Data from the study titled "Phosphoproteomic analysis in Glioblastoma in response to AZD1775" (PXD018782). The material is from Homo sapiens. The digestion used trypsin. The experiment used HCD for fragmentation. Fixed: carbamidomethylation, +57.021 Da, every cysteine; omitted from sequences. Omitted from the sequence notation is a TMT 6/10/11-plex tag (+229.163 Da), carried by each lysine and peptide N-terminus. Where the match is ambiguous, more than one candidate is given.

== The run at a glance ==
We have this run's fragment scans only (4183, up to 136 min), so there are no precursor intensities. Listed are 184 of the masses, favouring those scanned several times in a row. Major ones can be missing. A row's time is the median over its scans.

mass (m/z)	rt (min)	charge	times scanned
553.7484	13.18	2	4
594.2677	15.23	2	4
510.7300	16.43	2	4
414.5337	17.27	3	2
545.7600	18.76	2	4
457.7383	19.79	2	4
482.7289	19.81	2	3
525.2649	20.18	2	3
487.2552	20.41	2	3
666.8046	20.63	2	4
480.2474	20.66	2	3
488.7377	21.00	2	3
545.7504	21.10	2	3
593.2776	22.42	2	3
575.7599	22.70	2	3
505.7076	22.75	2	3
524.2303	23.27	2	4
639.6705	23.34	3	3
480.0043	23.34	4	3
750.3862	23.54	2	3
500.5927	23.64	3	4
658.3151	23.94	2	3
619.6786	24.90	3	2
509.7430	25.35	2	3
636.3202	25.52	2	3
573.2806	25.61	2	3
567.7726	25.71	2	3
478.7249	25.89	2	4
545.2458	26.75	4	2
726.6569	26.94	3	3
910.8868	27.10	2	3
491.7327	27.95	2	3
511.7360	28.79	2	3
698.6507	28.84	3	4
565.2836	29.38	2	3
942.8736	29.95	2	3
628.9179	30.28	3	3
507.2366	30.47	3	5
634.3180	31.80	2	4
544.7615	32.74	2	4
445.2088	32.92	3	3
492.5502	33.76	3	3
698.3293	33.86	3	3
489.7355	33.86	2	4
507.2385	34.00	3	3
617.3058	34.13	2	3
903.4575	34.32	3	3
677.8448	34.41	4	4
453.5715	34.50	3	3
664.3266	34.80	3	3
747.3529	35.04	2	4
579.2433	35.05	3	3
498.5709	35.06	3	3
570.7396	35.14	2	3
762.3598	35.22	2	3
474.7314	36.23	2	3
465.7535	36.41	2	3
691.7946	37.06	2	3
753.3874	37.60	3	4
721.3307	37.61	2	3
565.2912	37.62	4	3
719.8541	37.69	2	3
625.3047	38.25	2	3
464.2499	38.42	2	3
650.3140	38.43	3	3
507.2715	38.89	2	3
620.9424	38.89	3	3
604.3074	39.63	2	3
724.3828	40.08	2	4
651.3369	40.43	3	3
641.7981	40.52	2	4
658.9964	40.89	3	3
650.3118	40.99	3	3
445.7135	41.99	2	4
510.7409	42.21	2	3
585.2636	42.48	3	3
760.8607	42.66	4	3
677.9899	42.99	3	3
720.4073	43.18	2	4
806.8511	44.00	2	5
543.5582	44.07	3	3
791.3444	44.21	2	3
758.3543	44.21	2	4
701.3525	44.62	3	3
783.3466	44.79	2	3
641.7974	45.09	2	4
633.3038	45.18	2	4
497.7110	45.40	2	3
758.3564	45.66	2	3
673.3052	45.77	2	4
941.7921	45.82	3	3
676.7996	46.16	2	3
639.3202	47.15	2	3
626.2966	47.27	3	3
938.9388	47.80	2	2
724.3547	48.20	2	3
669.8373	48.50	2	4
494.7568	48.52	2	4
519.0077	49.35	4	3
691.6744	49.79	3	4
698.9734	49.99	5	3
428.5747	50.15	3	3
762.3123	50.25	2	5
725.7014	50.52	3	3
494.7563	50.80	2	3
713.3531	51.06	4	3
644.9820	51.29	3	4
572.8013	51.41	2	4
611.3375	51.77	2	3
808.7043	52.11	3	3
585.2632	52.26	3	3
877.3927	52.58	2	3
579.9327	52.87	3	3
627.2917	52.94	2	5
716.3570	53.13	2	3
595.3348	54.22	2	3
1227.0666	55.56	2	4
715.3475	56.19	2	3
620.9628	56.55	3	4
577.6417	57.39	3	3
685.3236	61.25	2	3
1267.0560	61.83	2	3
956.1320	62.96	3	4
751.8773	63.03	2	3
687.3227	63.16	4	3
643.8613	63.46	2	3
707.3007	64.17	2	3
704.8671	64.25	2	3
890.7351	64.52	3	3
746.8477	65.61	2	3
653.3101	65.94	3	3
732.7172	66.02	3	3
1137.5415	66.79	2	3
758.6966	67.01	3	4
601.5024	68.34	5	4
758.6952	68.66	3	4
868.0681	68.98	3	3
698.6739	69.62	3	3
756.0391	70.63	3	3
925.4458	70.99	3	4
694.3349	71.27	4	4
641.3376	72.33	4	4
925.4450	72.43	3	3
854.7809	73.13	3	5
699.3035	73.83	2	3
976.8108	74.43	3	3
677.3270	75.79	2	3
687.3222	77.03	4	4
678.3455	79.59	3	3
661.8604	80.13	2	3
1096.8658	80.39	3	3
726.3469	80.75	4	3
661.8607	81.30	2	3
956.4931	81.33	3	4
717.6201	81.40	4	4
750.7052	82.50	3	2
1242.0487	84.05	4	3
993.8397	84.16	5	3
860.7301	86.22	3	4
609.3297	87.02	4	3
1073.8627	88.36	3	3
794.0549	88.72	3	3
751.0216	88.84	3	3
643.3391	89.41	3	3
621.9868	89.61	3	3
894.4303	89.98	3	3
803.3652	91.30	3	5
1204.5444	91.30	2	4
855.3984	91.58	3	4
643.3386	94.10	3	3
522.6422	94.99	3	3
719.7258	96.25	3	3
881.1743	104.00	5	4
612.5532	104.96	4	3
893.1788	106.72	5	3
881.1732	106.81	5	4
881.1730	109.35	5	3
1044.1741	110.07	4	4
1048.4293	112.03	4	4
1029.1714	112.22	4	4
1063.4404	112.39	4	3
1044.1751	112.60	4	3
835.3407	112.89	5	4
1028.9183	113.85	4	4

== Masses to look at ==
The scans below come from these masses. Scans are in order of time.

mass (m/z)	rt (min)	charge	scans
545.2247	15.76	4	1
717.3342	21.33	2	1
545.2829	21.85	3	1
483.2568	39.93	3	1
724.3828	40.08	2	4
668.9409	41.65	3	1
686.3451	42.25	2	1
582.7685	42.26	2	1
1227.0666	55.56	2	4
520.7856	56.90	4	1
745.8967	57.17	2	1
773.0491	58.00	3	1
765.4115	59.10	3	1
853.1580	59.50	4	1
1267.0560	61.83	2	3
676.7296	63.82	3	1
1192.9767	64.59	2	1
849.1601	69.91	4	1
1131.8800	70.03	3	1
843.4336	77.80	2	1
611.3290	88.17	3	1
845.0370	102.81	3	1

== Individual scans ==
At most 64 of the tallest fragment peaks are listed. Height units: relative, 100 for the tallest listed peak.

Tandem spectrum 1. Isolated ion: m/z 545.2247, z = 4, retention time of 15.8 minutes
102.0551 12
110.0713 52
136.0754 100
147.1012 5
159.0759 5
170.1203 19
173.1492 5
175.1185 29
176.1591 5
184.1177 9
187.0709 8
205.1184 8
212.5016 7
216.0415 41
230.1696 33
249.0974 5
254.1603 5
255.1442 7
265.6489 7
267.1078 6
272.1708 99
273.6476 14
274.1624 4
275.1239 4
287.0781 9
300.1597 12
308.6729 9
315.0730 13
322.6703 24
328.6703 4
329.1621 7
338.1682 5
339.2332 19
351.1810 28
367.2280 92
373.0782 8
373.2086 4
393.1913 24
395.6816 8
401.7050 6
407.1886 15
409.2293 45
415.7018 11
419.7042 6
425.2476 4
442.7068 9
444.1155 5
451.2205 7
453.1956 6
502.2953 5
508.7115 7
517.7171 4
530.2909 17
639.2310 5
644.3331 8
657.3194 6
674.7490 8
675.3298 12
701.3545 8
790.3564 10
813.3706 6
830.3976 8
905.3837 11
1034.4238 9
Ions assigned: 102.0551: imm(E), 110.0713: imm(H), 136.0754: imm(Y), 159.0759: int(GE-CO), 175.1185: y1, 184.1177: b1++, 187.0709: int(GE), 205.1184: y3++, 216.0415: imm(Y(ph)), 230.1696: intact tag, 249.0974: int(EH-H2O), 254.1603: y2-H2O, 255.1442: y2-NH3, 265.6489: b2++, 267.1078: int(EH), 272.1708: y2, 273.6476: y4++, 275.1239: int(HH), 287.0781: int(AY[Phospho]-CO), 315.0730: int(AY[Phospho]), 322.6703: b3++, 329.1621: y5-H2O++, 338.1682: y5++, 339.2332: a1, 351.1810: b4++, 367.2280: b1, 373.0782: int(Y[Phospho]E), 395.6816: y6++, 407.1886: b5-NH3++, 409.2293: y3, 415.7018: b5++, 442.7068: b6-NH3++, 444.1155: int(EAY[Phospho]), 451.2205: b6++, 453.1956: y7++, 502.2953: a2, 508.7115: y8-H2O++, 517.7171: y8++, 530.2909: b2, 639.2310: y9++, 644.3331: b3, 657.3194: y5-H2O, 674.7490: y10++, 675.3298: y5, 701.3545: b4, 790.3564: y6, 813.3706: b5-NH3, 830.3976: b5, 905.3837: y7, 1034.4238: y8
Rank 1: HYNGEAY[Phospho]EDDEHHPR 99%

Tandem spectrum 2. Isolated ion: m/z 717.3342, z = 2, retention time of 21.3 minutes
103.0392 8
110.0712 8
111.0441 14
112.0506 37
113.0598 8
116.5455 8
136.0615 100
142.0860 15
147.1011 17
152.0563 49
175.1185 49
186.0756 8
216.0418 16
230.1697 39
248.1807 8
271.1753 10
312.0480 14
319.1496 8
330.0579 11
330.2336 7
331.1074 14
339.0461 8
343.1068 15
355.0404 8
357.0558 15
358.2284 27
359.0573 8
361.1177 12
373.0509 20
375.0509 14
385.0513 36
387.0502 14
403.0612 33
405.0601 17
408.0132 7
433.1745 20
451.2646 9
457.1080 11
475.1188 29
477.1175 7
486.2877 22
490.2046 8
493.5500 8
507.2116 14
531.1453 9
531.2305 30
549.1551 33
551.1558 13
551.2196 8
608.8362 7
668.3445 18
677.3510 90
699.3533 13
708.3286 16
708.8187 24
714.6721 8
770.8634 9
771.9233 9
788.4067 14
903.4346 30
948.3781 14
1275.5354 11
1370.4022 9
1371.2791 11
Ions assigned: 175.1185: y1, 216.0418: imm(Y(ph)), 230.1697: intact tag, 271.1753: y2-NH3, 330.2336: a1, 358.2284: b1, 486.2877: b2, 531.2305: y3, 668.3445: p-H3PO4++, 708.3286: p-H2O++, 708.8187: p-NH3++, 788.4067: b5, 903.4346: b6, 948.3781: y7
Rank 1: QQSTNDY[Phospho]IR 98%

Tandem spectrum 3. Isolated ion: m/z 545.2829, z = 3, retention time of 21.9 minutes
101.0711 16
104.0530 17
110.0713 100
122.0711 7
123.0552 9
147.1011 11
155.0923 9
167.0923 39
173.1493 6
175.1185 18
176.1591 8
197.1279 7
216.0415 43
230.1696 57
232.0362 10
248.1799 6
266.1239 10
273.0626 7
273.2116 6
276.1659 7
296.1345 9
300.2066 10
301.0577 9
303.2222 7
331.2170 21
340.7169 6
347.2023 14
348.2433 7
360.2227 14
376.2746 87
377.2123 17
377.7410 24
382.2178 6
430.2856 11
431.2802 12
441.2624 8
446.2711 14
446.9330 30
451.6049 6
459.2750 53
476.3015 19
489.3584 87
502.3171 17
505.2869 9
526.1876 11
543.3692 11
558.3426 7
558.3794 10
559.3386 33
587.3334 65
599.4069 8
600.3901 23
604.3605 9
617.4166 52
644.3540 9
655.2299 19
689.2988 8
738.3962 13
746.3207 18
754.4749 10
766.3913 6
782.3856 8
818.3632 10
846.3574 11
Ions assigned: nothing assigned
Rank 1: none found

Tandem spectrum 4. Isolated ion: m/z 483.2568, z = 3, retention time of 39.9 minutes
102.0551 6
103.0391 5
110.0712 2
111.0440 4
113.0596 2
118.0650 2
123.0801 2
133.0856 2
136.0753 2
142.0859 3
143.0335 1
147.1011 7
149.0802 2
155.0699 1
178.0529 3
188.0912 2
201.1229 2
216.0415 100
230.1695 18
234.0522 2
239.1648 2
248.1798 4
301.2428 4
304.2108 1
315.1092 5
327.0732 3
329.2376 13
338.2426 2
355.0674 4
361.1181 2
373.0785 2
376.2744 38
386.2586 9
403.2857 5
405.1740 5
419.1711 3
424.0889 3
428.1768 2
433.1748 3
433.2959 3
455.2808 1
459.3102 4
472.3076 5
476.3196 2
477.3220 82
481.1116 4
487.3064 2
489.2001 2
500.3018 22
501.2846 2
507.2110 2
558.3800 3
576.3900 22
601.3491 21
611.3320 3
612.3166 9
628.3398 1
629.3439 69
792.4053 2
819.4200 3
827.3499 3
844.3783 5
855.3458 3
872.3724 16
Ions assigned: 102.0551: imm(E), 136.0753: imm(Y), 201.1229: int(VT), 216.0415: imm(Y(ph)), 230.1695: intact tag, 239.1648: y2++, 301.2428: a1, 329.2376: b1, 355.0674: int(EY[Phospho]-H2O), 373.0785: int(EY[Phospho]), 376.2744: y1, 386.2586: b2, 459.3102: y2-H2O, 472.3076: a3, 477.3220: y2, 500.3018: b3, 558.3800: y3-H2O, 576.3900: y3, 601.3491: a4, 611.3320: b4-H2O, 612.3166: b4-NH3, 629.3439: b4, 819.4200: y4, 844.3783: a5, 855.3458: b5-NH3, 872.3724: b5
Rank 1: VGNEY[Phospho]VTK 99%

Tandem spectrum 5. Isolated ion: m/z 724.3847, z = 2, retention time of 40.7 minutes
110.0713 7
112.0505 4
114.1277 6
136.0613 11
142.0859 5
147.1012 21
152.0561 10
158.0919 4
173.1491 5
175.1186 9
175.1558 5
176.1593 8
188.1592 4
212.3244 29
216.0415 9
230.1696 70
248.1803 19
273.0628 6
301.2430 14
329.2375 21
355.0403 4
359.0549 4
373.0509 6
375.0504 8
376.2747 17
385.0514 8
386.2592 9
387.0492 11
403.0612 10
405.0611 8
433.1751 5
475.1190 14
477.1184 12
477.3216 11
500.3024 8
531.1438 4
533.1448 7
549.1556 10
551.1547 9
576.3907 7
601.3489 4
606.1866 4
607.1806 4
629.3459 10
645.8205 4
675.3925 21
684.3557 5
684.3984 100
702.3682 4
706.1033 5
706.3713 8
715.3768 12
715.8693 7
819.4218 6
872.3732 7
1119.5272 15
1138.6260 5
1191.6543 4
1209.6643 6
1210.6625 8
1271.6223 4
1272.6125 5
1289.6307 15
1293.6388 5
Same neutral mass as scan 4, in a different charge state. Shared peaks include that scan's b2, b3, b4, b5, y1, y2, y3 and y4.
Ions assigned: 216.0415: imm(Y(ph)), 230.1696: intact tag, 301.2430: a1, 329.2375: b1, 376.2747: y1, 386.2592: b2, 477.3216: y2, 500.3024: b3, 576.3907: y3, 601.3489: a4, 629.3459: b4, 675.3925: p-H3PO4++, 715.3768: p-H2O++, 715.8693: p-NH3++, 819.4218: y4, 872.3732: b5, 1119.5272: y7
Rank 1: VGNEY[Phospho]VTK 99%

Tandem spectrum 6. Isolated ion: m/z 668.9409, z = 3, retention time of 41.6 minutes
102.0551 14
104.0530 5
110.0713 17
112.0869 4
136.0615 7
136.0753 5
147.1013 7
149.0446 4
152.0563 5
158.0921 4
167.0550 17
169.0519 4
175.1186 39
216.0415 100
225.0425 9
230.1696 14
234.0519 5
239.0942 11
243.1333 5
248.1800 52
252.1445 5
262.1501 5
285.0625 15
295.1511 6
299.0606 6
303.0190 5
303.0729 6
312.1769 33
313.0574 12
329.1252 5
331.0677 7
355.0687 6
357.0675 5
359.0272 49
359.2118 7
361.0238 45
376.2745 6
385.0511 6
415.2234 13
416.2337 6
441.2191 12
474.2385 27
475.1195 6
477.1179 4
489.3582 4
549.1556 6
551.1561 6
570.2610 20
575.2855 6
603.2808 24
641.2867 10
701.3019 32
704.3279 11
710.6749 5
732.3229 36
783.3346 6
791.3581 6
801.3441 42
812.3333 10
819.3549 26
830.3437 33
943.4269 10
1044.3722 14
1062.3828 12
Ions assigned: 102.0551: imm(E), 104.0530: imm(M), 110.0713: imm(H), 112.0869: imm(R-NH3), 136.0753: imm(Y), 158.0921: y1-NH3, 175.1186: y1, 216.0415: imm(Y(ph)), 230.1696: intact tag, 243.1333: int(IE), 295.1511: y2-NH3, 303.0729: int(SY[Phospho]-CO), 312.1769: y2, 313.0574: int(SY[Phospho]-H2O), 331.0677: int(SY[Phospho]), 359.2118: b1, 441.2191: y3, 474.2385: b2, 570.2610: y4, 575.2855: a3, 603.2808: b3, 701.3019: y5, 704.3279: a4, 732.3229: b4, 791.3581: a5, 801.3441: b5-H2O, 812.3333: y6-H2O, 819.3549: b5, 830.3437: y6, 943.4269: y7, 1044.3722: b6-H2O, 1062.3828: b6
Rank 1: EDEESY[Phospho]IEMEEHR 99%

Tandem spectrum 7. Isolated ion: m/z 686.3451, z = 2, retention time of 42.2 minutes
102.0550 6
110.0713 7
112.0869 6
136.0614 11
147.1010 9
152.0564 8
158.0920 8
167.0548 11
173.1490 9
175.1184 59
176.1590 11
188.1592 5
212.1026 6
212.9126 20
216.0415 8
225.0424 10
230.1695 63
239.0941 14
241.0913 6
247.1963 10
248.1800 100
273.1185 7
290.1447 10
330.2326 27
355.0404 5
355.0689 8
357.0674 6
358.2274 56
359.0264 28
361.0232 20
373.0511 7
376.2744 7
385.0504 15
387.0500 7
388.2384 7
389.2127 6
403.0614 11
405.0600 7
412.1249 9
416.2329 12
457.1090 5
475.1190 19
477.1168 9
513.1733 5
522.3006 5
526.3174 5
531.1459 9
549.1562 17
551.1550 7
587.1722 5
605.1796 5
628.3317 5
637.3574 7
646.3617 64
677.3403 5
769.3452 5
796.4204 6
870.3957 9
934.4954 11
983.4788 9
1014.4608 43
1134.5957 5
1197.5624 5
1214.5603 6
Ions assigned: 112.0869: imm(R-NH3), 158.0920: y1-NH3, 175.1184: y1, 216.0415: imm(Y(ph)), 230.1695: intact tag, 273.1185: y2-NH3, 290.1447: y2, 330.2326: a1, 358.2274: b1, 389.2127: y3, 412.1249: int(PAY[Phospho]), 513.1733: int(PAY[Phospho]T), 526.3174: b3, 637.3574: p-H3PO4++, 677.3403: p-H2O++, 769.3452: b4, 870.3957: b5, 983.4788: b6, 1014.4608: y8, 1197.5624: b8
Rank 1: QPAY[Phospho]TLVDR 99%

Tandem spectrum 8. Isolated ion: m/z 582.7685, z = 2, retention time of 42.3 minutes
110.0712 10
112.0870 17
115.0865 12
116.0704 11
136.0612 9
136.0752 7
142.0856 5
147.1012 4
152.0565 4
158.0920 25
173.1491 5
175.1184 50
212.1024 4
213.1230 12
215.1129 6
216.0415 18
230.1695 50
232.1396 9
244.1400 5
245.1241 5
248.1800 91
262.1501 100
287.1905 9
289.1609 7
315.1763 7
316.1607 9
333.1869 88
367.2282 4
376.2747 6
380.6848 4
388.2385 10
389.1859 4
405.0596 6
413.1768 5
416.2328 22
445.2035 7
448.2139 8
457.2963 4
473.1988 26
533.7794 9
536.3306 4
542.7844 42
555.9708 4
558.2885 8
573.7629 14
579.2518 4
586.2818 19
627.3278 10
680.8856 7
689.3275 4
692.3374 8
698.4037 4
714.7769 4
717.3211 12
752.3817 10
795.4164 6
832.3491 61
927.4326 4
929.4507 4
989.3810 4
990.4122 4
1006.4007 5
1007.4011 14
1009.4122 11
Ions assigned: 112.0870: imm(R-NH3), 136.0752: imm(Y), 158.0920: y1-NH3, 175.1184: y1, 215.1129: y2-NH3, 216.0415: imm(Y(ph)), 230.1695: intact tag, 232.1396: y2, 315.1763: y3-H2O, 316.1607: y3-NH3, 333.1869: y3, 445.2035: a1, 448.2139: y4, 473.1988: b1, 533.7794: p-H3PO4++, 558.2885: a2, 573.7629: p-H2O++, 579.2518: y5, 586.2818: b2, 689.3275: a3, 692.3374: y6, 717.3211: b3, 832.3491: b4, 990.4122: b6
Rank 1: Y[Phospho]LMDTGR 99%

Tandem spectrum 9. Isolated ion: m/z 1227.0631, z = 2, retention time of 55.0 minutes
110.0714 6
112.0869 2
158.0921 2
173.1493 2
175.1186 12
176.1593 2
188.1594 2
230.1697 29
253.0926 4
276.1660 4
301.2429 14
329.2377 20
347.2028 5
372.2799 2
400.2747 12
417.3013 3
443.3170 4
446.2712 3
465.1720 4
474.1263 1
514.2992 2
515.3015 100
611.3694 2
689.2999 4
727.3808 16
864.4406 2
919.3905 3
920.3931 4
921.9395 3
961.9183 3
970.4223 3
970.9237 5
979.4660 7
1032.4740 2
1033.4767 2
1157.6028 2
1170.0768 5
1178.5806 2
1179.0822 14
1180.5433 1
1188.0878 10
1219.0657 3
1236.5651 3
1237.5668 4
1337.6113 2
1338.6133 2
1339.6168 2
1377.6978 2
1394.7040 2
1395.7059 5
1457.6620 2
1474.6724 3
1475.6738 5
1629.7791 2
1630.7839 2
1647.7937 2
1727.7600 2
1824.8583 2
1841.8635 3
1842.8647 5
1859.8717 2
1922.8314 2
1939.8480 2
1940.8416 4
Ions assigned: 110.0714: imm(H), 112.0869: imm(R-NH3), 158.0921: y1-NH3, 175.1186: y1, 230.1697: intact tag, 253.0926: int(DH), 276.1660: y2, 301.2429: a1, 329.2377: b1, 347.2028: y3, 372.2799: a2, 400.2747: b2, 446.2712: y4, 465.1720: int(DPDH), 474.1263: int(TEY[Phospho]), 515.3015: b3, 689.2999: y5, 727.3808: b5, 864.4406: b6, 919.3905: y7, 979.4660: b7, 1032.4740: y8, 1033.4767: y8 M+1, 1236.5651: y10, 1337.6113: y11, 1338.6133: y11 M+1, 1339.6168: y11 M+2, 1474.6724: y12
Rank 1: VADPDHDHTGFLTEY[Phospho]VATR 99%

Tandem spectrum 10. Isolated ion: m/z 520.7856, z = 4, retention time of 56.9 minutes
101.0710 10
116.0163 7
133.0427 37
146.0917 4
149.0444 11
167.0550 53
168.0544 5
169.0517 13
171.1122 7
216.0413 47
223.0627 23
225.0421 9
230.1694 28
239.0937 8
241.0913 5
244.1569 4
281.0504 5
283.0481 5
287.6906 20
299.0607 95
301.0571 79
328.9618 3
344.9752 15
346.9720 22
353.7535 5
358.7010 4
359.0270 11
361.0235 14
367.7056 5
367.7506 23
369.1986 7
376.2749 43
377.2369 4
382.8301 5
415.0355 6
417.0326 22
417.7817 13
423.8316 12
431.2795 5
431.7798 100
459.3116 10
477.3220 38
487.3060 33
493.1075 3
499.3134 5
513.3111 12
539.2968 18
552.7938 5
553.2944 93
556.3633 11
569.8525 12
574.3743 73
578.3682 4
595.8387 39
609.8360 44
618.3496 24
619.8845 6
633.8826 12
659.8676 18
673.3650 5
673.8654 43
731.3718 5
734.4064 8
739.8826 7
Ions assigned: 101.0710: imm(Q), 133.0427: imm(C(cam)), 216.0413: imm(Y(ph)), 230.1694: intact tag, 287.6906: y3++, 358.7010: y4-H2O++, 367.7056: y4++, 367.7506: b2++, 376.2749: y1, 377.2369: b1, 431.7798: b3++, 459.3116: y2-H2O, 477.3220: y2, 553.2944: b4++, 556.3633: y3-H2O, 574.3743: y3, 609.8360: b5++, 673.8654: b6++, 734.4064: y4
Rank 1: FKQY[Phospho]LQCPTK 99%

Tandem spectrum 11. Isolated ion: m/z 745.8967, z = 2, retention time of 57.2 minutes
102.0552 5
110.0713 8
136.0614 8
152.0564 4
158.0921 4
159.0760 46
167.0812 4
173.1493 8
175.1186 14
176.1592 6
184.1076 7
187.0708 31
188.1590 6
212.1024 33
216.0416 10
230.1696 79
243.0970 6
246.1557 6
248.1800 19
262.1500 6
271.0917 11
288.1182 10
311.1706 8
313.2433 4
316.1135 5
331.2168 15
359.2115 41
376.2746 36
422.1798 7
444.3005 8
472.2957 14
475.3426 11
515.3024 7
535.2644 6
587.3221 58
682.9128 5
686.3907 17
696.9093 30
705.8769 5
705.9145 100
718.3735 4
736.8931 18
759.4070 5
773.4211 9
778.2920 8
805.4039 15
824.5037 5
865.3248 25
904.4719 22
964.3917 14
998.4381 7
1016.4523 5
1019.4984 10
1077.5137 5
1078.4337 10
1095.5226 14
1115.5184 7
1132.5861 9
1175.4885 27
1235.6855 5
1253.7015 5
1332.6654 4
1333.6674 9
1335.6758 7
Ions assigned: 102.0552: imm(E), 216.0416: imm(Y(ph)), 230.1696: intact tag, 331.2168: a1, 359.2115: b1, 376.2746: y1, 444.3005: a2, 472.2957: b2, 475.3426: y2, 587.3221: b3, 686.3907: b4, 696.9093: p-H3PO4++, 718.3735: y3, 736.8931: p-H2O++, 773.4211: b5, 805.4039: y4, 904.4719: y5, 998.4381: b6-H2O, 1016.4523: b6, 1019.4984: y6, 1115.5184: b7, 1132.5861: y7
Rank 1: EIDVSY[Phospho]VK 99%

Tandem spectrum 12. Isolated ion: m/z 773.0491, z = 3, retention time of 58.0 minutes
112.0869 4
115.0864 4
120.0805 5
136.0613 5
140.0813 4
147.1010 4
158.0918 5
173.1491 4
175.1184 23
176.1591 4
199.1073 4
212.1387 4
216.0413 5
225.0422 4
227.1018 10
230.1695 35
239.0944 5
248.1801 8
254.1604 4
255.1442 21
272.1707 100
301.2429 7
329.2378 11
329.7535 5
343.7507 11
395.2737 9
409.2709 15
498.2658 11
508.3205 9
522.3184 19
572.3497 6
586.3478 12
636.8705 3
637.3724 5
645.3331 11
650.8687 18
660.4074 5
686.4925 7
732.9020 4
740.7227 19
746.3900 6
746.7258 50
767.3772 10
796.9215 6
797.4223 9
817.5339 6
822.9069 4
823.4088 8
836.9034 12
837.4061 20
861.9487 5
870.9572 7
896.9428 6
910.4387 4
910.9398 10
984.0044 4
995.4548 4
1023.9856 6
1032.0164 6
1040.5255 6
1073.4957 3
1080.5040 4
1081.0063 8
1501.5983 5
Ions assigned: 112.0869: imm(R-NH3), 120.0805: imm(F), 158.0918: y1-NH3, 175.1184: y1, 199.1073: int(PE-CO), 216.0413: imm(Y(ph)), 227.1018: int(PE), 230.1695: intact tag, 254.1604: y2-H2O, 255.1442: y2-NH3, 272.1707: y2, 301.2429: a1, 329.2378: b1, 343.7507: b2++, 409.2709: b3++, 498.2658: y4, 522.3184: b5++, 586.3478: b6++, 645.3331: y5, 650.8687: b7++, 686.4925: b2, 767.3772: p-NH3+++, 817.5339: b3, 836.9034: b9++, 837.4061: b9++ M+1, 910.4387: b10++
Rank 1: VKMPEQEY[Phospho]EFPEPR 99%

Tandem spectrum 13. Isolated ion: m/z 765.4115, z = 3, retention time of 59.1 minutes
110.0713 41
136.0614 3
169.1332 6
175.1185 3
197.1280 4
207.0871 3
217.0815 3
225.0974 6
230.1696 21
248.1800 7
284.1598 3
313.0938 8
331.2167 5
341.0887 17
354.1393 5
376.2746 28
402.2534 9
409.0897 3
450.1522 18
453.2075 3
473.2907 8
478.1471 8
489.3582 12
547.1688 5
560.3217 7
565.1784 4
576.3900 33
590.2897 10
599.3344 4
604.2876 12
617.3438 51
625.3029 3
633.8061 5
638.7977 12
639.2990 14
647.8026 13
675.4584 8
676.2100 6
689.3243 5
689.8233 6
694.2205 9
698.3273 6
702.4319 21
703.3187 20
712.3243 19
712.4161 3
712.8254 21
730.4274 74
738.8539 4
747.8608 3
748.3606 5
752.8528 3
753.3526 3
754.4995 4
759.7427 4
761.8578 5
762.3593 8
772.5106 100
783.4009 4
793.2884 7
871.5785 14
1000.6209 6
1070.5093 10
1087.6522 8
Ions assigned: 110.0713: imm(H), 169.1332: int(VP-CO), 197.1280: int(VP), 207.0871: int(HS-H2O), 217.0815: int(SE), 225.0974: int(HS), 230.1696: intact tag, 284.1598: int(PVS), 313.0938: int(PY[Phospho]-CO), 331.2167: b1, 341.0887: int(PY[Phospho]), 354.1393: int(HSE), 376.2746: y1, 402.2534: b2, 453.2075: int(HSEV), 473.2907: b3, 478.1471: int(PY[Phospho]H), 489.3582: y2, 560.3217: b4, 565.1784: int(PY[Phospho]HS), 576.3900: y3, 599.3344: b5-H2O, 604.2876: b9++, 617.3438: b5, 638.7977: b10-H2O++, 639.2990: b10-H2O++ M+1, 647.8026: b10++, 675.4584: y4, 694.2205: int(PY[Phospho]HSE), 702.4319: a6, 703.3187: b11-H2O++, 712.3243: b11++, 712.4161: b6-H2O, 712.8254: b11++ M+1, 730.4274: b6, 752.8528: b12-H2O++, 753.3526: b12-H2O++ M+1, 754.4995: y5-H2O, 761.8578: b12++, 762.3593: b12++ M+1, 772.5106: y5, 793.2884: int(PY[Phospho]HSEV), 871.5785: y6, 1000.6209: y7, 1070.5093: b8, 1087.6522: y8
Rank 1: TAASGIPY[Phospho]HSEVPVSLK 99%

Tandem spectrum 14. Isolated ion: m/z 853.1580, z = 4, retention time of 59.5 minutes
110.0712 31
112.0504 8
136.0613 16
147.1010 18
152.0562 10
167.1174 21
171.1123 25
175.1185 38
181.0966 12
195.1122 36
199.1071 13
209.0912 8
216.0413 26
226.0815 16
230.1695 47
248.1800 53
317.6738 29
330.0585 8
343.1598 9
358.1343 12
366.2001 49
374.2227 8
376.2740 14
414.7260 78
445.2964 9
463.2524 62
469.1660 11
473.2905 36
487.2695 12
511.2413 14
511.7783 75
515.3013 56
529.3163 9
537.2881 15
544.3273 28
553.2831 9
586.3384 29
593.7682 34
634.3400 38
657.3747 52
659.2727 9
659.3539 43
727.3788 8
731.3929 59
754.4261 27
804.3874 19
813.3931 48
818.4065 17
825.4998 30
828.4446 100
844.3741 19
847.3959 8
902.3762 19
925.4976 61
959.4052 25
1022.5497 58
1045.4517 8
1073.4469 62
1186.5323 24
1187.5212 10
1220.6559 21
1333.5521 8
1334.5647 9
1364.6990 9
Ions assigned: 110.0712: imm(H), 167.1174: int(PP-CO), 171.1123: int(VA), 175.1185: y1, 181.0966: int(PT-H2O), 195.1122: int(PP), 199.1071: int(PT), 216.0413: imm(Y(ph)), 230.1695: intact tag, 317.6738: y5++, 343.1598: int(GSPT), 358.1343: int(NQD), 366.2001: y6++, 374.2227: b2, 414.7260: y7++, 445.2964: a3, 463.2524: y8++, 473.2905: b3, 511.7783: y9++, 537.2881: y4, 544.3273: b4, 634.3400: y5, 659.3539: b5, 731.3929: y6, 828.4446: y7, 902.3762: b6, 925.4976: y8, 959.4052: b7, 1022.5497: y9, 1045.4517: a8, 1073.4469: b8, 1186.5323: b9, 1220.6559: y11, 1364.6990: y13
Rank 1: GSVADY[Phospho]GNLM[Oxidation]ENQDLLGSPTPPPPPPHQR 99%

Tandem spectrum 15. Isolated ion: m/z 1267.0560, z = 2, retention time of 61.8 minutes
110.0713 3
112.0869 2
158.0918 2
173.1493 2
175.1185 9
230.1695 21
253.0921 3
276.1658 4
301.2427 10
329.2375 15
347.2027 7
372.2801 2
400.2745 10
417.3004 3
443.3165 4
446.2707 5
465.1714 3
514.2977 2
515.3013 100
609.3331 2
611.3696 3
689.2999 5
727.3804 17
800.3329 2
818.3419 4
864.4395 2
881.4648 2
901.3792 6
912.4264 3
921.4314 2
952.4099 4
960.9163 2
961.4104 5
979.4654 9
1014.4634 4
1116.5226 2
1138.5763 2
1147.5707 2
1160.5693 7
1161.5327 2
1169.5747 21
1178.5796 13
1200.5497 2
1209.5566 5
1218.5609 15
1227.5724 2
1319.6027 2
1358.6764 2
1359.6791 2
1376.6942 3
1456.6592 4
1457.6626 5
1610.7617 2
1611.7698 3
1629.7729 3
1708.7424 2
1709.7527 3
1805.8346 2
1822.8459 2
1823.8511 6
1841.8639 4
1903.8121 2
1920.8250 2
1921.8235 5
Compared with scan 9, this peptide measures about 79.99 Da heavier. Shared peaks include that scan's b5, b6, b7, y1, y2, y3, y4 and y5.
Ions assigned: 110.0713: imm(H), 112.0869: imm(R-NH3), 158.0918: y1-NH3, 175.1185: y1, 230.1695: intact tag, 253.0921: int(DH), 276.1658: y2, 301.2427: a1, 329.2375: b1, 347.2027: y3, 372.2801: a2, 400.2745: b2, 446.2707: y4, 465.1714: int(DPDH), 515.3013: b3, 689.2999: y5, 727.3804: b5, 800.3329: y6-H2O, 818.3419: y6, 864.4395: b6, 901.3792: y7-H3PO4, 960.9163: y16-H3PO4++, 961.4104: y16-H3PO4++ M+1, 979.4654: b7, 1014.4634: y8-H3PO4, 1116.5226: b8, 1161.5327: y9-H3PO4, 1218.5609: y10-H3PO4, 1319.6027: y11-H3PO4, 1456.6592: y12-H3PO4, 1457.6626: y12-H3PO4 M+1, 1708.7424: y14-H3PO4, 1709.7527: y14-H3PO4 M+1, 1920.8250: y16-H3PO4
Rank 1: VADPDHDHTGFLT[Phospho]EY[Phospho]VATR 99%

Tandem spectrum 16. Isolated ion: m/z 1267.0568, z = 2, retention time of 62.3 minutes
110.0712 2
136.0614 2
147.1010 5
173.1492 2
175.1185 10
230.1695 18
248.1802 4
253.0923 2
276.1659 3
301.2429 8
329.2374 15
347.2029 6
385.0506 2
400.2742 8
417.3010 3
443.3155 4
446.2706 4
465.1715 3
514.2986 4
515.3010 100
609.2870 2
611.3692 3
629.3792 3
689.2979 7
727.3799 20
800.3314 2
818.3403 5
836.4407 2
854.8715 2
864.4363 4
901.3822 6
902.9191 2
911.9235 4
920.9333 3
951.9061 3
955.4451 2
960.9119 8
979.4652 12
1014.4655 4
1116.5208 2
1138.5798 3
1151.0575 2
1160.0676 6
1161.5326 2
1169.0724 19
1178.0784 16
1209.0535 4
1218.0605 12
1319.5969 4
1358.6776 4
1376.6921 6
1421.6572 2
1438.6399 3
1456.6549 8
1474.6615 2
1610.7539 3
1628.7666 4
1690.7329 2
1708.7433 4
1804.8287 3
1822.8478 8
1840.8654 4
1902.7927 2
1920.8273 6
The same precursor as scan 15 and at about the same time. Shared peaks include that scan's b7, b8, y1, y2, y3, y4, y5 and y6.
Ions assigned: 110.0712: imm(H), 175.1185: y1, 230.1695: intact tag, 253.0923: int(DH), 276.1659: y2, 301.2429: a1, 329.2374: b1, 347.2029: y3, 400.2742: b2, 446.2706: y4, 465.1715: int(DPDH), 515.3010: b3, 609.2870: b9++, 689.2979: y5, 727.3799: b5, 800.3314: y6-H2O, 818.3403: y6, 836.4407: a6, 854.8715: y14-H3PO4++, 864.4363: b6, 901.3822: y7-H3PO4, 960.9119: y16-H3PO4++, 979.4652: b7, 1014.4655: y8-H3PO4, 1116.5208: b8, 1161.5326: y9-H3PO4, 1218.0605: p-H3PO4++, 1319.5969: y11-H3PO4, 1421.6572: b11, 1456.6549: y12-H3PO4, 1708.7433: y14-H3PO4, 1920.8273: y16-H3PO4
Rank 1: VADPDHDHTGFLT[Phospho]EY[Phospho]VATR 99%

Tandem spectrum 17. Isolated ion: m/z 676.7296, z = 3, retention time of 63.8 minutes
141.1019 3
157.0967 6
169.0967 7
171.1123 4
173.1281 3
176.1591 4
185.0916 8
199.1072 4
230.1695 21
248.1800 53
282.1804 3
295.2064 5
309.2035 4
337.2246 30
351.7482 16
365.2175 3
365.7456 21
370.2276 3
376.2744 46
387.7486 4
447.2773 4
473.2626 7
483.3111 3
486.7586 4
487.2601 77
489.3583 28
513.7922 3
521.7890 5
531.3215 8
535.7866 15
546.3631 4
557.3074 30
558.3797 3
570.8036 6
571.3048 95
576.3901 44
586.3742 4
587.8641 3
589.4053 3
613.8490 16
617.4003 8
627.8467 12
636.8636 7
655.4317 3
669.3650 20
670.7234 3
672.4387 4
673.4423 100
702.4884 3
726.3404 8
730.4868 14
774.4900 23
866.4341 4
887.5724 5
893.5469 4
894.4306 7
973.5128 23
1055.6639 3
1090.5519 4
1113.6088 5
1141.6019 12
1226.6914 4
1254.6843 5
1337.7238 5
Ions assigned: 230.1695: intact tag, 376.2744: y1, 387.7486: y5++, 489.3583: y2, 558.3797: y3-H2O, 571.3048: b8++, 576.3901: y3, 627.8467: b9++, 670.7234: p-H2O+++, 774.4900: y5, 887.5724: y6, 1141.6019: b8, 1226.6914: a9, 1254.6843: b9
Rank 1: IRHVM[Oxidation]DGSLPTSLK 25%; IRHVM[Oxidation]DGSLTPSLK 10%; something unlisted 65%
The order of two neighbouring residues is in doubt.

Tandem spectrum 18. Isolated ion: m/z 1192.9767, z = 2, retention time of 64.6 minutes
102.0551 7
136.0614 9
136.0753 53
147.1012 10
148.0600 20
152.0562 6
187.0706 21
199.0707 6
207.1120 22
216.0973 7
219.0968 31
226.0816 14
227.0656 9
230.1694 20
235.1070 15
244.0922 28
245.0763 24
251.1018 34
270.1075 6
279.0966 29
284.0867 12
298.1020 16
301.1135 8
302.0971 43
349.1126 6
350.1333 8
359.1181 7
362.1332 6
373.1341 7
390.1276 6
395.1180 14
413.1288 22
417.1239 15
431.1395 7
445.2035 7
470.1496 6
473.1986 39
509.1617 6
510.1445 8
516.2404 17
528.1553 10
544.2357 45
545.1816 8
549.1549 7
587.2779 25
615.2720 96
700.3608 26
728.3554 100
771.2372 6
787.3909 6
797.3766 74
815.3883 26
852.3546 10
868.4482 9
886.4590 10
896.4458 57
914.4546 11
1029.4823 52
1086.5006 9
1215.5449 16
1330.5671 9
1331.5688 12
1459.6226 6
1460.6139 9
Ions assigned: 102.0551: imm(E), 136.0753: imm(Y), 148.0600: y1, 187.0706: int(GE), 207.1120: int(YA-CO), 216.0973: int(EN-CO), 219.0968: y2, 226.0816: int(EN-H2O), 227.0656: int(ED-H2O), 230.1694: intact tag, 235.1070: int(YA), 244.0922: int(EN), 245.0763: int(ED), 251.1018: int(DY-CO), 279.0966: int(DY), 284.0867: int(DGE-H2O), 301.1135: int(NEG), 302.0971: int(DGE), 350.1333: int(DYA), 359.1181: int(DEN), 373.1341: int(ENE), 417.1239: int(DGED), 431.1395: int(GEDE), 445.2035: a1, 473.1986: b1, 516.2404: a2, 544.2357: b2, 587.2779: a3, 615.2720: b3, 700.3608: a4, 728.3554: b4, 787.3909: a5, 797.3766: b5-H2O, 815.3883: b5, 886.4590: a6, 896.4458: b6-H2O, 914.4546: b6, 1029.4823: b7, 1086.5006: b8, 1215.5449: b9, 1330.5671: b10, 1331.5688: b10 M+1, 1459.6226: b11, 1460.6139: b11 M+1
Rank 1: Y[Phospho]AALSVDGEDENEGEDYAE 99%

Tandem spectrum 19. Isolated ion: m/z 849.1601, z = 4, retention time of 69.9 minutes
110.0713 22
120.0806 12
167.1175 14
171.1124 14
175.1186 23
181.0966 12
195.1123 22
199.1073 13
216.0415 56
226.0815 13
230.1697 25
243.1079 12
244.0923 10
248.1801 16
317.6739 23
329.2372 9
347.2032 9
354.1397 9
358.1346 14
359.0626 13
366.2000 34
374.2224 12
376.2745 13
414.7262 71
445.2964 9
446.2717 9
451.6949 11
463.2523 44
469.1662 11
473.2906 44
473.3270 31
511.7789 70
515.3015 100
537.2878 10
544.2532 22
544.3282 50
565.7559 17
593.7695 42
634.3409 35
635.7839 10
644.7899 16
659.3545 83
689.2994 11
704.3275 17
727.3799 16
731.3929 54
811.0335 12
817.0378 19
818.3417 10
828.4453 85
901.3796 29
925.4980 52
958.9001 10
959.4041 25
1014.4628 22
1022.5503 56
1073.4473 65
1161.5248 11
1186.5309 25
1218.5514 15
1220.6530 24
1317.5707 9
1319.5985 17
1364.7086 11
Against scan 14, this peptide measures about 15.99 Da lighter. The peaks in common include that scan's y7, y7++, y8, y8++, y9, y9++, y11 and y13.
Ions assigned: 110.0713: imm(H), 167.1175: int(PP-CO), 171.1124: int(VA), 175.1186: y1, 181.0966: int(PT-H2O), 195.1123: int(PP), 199.1073: int(PT), 216.0415: imm(Y(ph)), 226.0815: int(EN-H2O), 230.1697: intact tag, 243.1079: int(NQ), 244.0923: int(EN), 317.6739: y5++, 358.1346: int(NQD), 359.0626: int(DY[Phospho]), 366.2000: y6++, 374.2224: b2, 414.7262: y7++, 445.2964: a3, 463.2523: y8++, 473.2906: b3, 511.7789: y9++, 537.2878: y4, 544.3282: b4, 634.3409: y5, 659.3545: b5, 731.3929: y6, 828.4453: y7, 925.4980: y8, 959.4041: b7, 1022.5503: y9, 1073.4473: b8, 1186.5309: b9, 1220.6530: y11, 1317.5707: b10, 1364.7086: y13
Rank 1: GSVADY[Phospho]GNLMENQDLLGSPTPPPPPPHQR 99%

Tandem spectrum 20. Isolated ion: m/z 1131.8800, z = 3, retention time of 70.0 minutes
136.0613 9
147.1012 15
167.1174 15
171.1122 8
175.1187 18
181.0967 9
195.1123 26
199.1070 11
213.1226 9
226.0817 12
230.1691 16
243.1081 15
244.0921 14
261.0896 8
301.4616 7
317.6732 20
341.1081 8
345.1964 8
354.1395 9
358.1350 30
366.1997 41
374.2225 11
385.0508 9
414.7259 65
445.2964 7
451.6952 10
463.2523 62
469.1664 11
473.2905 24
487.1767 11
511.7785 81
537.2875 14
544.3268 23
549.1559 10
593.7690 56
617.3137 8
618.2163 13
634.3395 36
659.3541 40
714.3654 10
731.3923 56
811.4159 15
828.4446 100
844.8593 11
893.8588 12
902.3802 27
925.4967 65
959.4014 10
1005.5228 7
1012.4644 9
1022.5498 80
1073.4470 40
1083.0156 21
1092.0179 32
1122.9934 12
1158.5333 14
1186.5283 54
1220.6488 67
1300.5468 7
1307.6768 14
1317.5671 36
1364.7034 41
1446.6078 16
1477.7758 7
Same neutral mass as scan 19, at another charge and at about the same time. The peaks in common include scan 19's y7, y7++, y8, y8++, y9, y9++, y11 and y13.
Ions assigned: 167.1174: int(PP-CO), 171.1122: int(VA), 175.1187: y1, 181.0967: int(PT-H2O), 195.1123: int(PP), 199.1070: int(PT), 226.0817: int(EN-H2O), 230.1691: intact tag, 243.1081: int(NQ), 244.0921: int(EN), 261.0896: int(ME), 317.6732: y5++, 358.1350: int(NQD), 366.1997: y6++, 374.2225: b2, 414.7259: y7++, 445.2964: a3, 463.2523: y8++, 473.2905: b3, 487.1767: int(ENQD), 511.7785: y9++, 537.2875: y4, 544.3268: b4, 617.3137: y5-NH3, 634.3395: y5, 659.3541: b5, 714.3654: y6-NH3, 731.3923: y6, 811.4159: y7-NH3, 828.4446: y7, 902.3802: b6, 925.4967: y8, 959.4014: b7, 1005.5228: y9-NH3, 1022.5498: y9, 1073.4470: b8, 1158.5333: a9, 1186.5283: b9, 1220.6488: y11, 1300.5468: b10-NH3, 1307.6768: y12, 1317.5671: b10, 1364.7034: y13, 1446.6078: b11, 1477.7758: y14
Rank 1: GSVADY[Phospho]GNLMENQDLLGSPTPPPPPPHQR 99%

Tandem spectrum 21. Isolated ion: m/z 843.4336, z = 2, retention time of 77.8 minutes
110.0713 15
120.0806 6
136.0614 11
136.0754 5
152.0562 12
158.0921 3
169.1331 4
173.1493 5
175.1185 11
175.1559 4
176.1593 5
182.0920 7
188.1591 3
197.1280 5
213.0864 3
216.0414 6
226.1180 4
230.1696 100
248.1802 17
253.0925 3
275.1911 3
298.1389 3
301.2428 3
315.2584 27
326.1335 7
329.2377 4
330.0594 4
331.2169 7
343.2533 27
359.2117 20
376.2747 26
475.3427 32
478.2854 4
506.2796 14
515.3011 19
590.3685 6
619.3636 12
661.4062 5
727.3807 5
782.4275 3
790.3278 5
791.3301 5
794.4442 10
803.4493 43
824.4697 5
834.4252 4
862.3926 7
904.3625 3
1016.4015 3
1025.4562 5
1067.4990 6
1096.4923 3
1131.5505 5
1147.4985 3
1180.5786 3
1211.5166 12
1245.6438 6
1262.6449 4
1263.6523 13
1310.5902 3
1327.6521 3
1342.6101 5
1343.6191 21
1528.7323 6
Ions assigned: 120.0806: imm(F), 136.0754: imm(Y), 216.0414: imm(Y(ph)), 230.1696: intact tag, 331.2169: a1, 359.2117: b1, 376.2747: y1, 475.3427: y2, 478.2854: a2, 506.2796: b2, 590.3685: y3, 619.3636: b3, 661.4062: y4, 794.4442: p-H3PO4++, 824.4697: y5, 834.4252: p-H2O++, 862.3926: b4, 1025.4562: b5, 1067.4990: y6, 1096.4923: b6, 1180.5786: y7, 1211.5166: b7, 1310.5902: b8, 1327.6521: y8
Rank 1: EFIY[Phospho]YADVK 98%

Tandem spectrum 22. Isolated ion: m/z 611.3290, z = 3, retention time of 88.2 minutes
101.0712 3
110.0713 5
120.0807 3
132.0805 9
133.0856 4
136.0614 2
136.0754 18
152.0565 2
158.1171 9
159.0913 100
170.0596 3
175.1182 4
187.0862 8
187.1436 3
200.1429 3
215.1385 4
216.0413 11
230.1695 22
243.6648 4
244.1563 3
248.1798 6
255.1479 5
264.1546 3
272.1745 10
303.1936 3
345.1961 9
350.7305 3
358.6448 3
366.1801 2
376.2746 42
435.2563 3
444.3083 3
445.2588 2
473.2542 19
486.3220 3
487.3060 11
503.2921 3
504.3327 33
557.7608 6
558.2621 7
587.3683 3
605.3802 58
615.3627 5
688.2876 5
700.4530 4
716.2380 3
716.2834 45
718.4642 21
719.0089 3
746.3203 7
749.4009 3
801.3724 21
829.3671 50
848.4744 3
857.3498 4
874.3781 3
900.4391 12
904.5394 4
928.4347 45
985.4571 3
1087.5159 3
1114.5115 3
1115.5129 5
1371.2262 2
Ions assigned: 101.0712: imm(Q), 136.0754: imm(Y), 159.0913: imm(W), 187.1436: int(LT-CO), 215.1385: int(LT), 216.0413: imm(Y(ph)), 230.1695: intact tag, 244.1563: y2-NH3++, 303.1936: y3++, 345.1961: b1, 350.7305: y4-H2O++, 376.2746: y1, 445.2588: a2, 473.2542: b2, 486.3220: y2-H2O, 487.3060: y2-NH3, 504.3327: y2, 587.3683: y3-H2O, 605.3802: y3, 688.2876: a3, 700.4530: y4-H2O, 716.2834: b3, 718.4642: y4, 801.3724: a4, 829.3671: b4, 900.4391: a5, 904.5394: y5, 928.4347: b5, 1114.5115: b6
Rank 1: DQY[Phospho]LVWLTQK 99%

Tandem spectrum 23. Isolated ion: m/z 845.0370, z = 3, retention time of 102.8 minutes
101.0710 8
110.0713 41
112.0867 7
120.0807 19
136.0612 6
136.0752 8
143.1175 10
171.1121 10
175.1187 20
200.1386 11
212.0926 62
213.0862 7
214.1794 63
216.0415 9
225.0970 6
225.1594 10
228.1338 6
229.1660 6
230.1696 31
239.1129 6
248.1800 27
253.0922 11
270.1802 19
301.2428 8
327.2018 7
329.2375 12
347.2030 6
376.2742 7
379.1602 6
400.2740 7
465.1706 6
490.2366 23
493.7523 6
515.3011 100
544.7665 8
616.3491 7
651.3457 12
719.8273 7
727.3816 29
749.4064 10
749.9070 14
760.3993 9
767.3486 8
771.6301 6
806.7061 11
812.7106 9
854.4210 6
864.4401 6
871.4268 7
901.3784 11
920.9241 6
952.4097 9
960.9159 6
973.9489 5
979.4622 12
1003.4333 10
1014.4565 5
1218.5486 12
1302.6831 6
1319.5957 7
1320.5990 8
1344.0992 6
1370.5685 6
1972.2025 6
The same neutral mass as scan 15, in a different charge state, but 41 min later. Recurring here: that scan's b1, b2, b3, b5, b6, b7, y1 and y3.
Ions assigned: 110.0713: imm(H), 112.0867: imm(R-NH3), 120.0807: imm(F), 136.0752: imm(Y), 175.1187: y1, 216.0415: imm(Y(ph)), 230.1696: intact tag, 301.2428: a1, 329.2375: b1, 347.2030: y3, 400.2740: b2, 465.1706: int(DPDH), 490.2366: b7++, 515.3011: b3, 727.3816: b5, 864.4401: b6, 901.3784: y7-H3PO4, 960.9159: y16-H3PO4++, 979.4622: b7, 1014.4565: y8-H3PO4, 1218.5486: y10-H3PO4, 1319.5957: y11-H3PO4, 1320.5990: y11-H3PO4 M+1
Rank 1: VADPDHDHTGFLT[Phospho]EY[Phospho]VATR 90%; VADPDHDHTGFLTEY[Phospho]VAT[Phospho]R 10%
Positional isomers that this scan does not fully resolve.

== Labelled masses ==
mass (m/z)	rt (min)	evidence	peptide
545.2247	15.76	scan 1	HYNGEAY[Phospho]EDDEHHPR
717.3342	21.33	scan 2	QQSTNDY[Phospho]IR
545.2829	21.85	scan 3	no label
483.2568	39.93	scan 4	VGNEY[Phospho]VTK
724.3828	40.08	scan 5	VGNEY[Phospho]VTK
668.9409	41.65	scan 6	EDEESY[Phospho]IEMEEHR
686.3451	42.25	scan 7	QPAY[Phospho]TLVDR
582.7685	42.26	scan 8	Y[Phospho]LMDTGR
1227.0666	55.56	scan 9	VADPDHDHTGFLTEY[Phospho]VATR
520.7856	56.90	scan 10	FKQY[Phospho]LQCPTK
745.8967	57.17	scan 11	EIDVSY[Phospho]VK
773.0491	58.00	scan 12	VKMPEQEY[Phospho]EFPEPR
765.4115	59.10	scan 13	TAASGIPY[Phospho]HSEVPVSLK
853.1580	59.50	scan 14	GSVADY[Phospho]GNLM[Oxidation]ENQDLLGSPTPPPPPPHQR
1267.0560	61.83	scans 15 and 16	VADPDHDHTGFLT[Phospho]EY[Phospho]VATR
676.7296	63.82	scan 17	IRHVM[Oxidation]DGSLPTSLK (only a guess)
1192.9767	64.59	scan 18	Y[Phospho]AALSVDGEDENEGEDYAE
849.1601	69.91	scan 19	GSVADY[Phospho]GNLMENQDLLGSPTPPPPPPHQR
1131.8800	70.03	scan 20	GSVADY[Phospho]GNLMENQDLLGSPTPPPPPPHQR
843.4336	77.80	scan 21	EFIY[Phospho]YADVK
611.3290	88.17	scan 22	DQY[Phospho]LVWLTQK
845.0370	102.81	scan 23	VADPDHDHTGFLT[Phospho]EY[Phospho]VATR (site uncertain)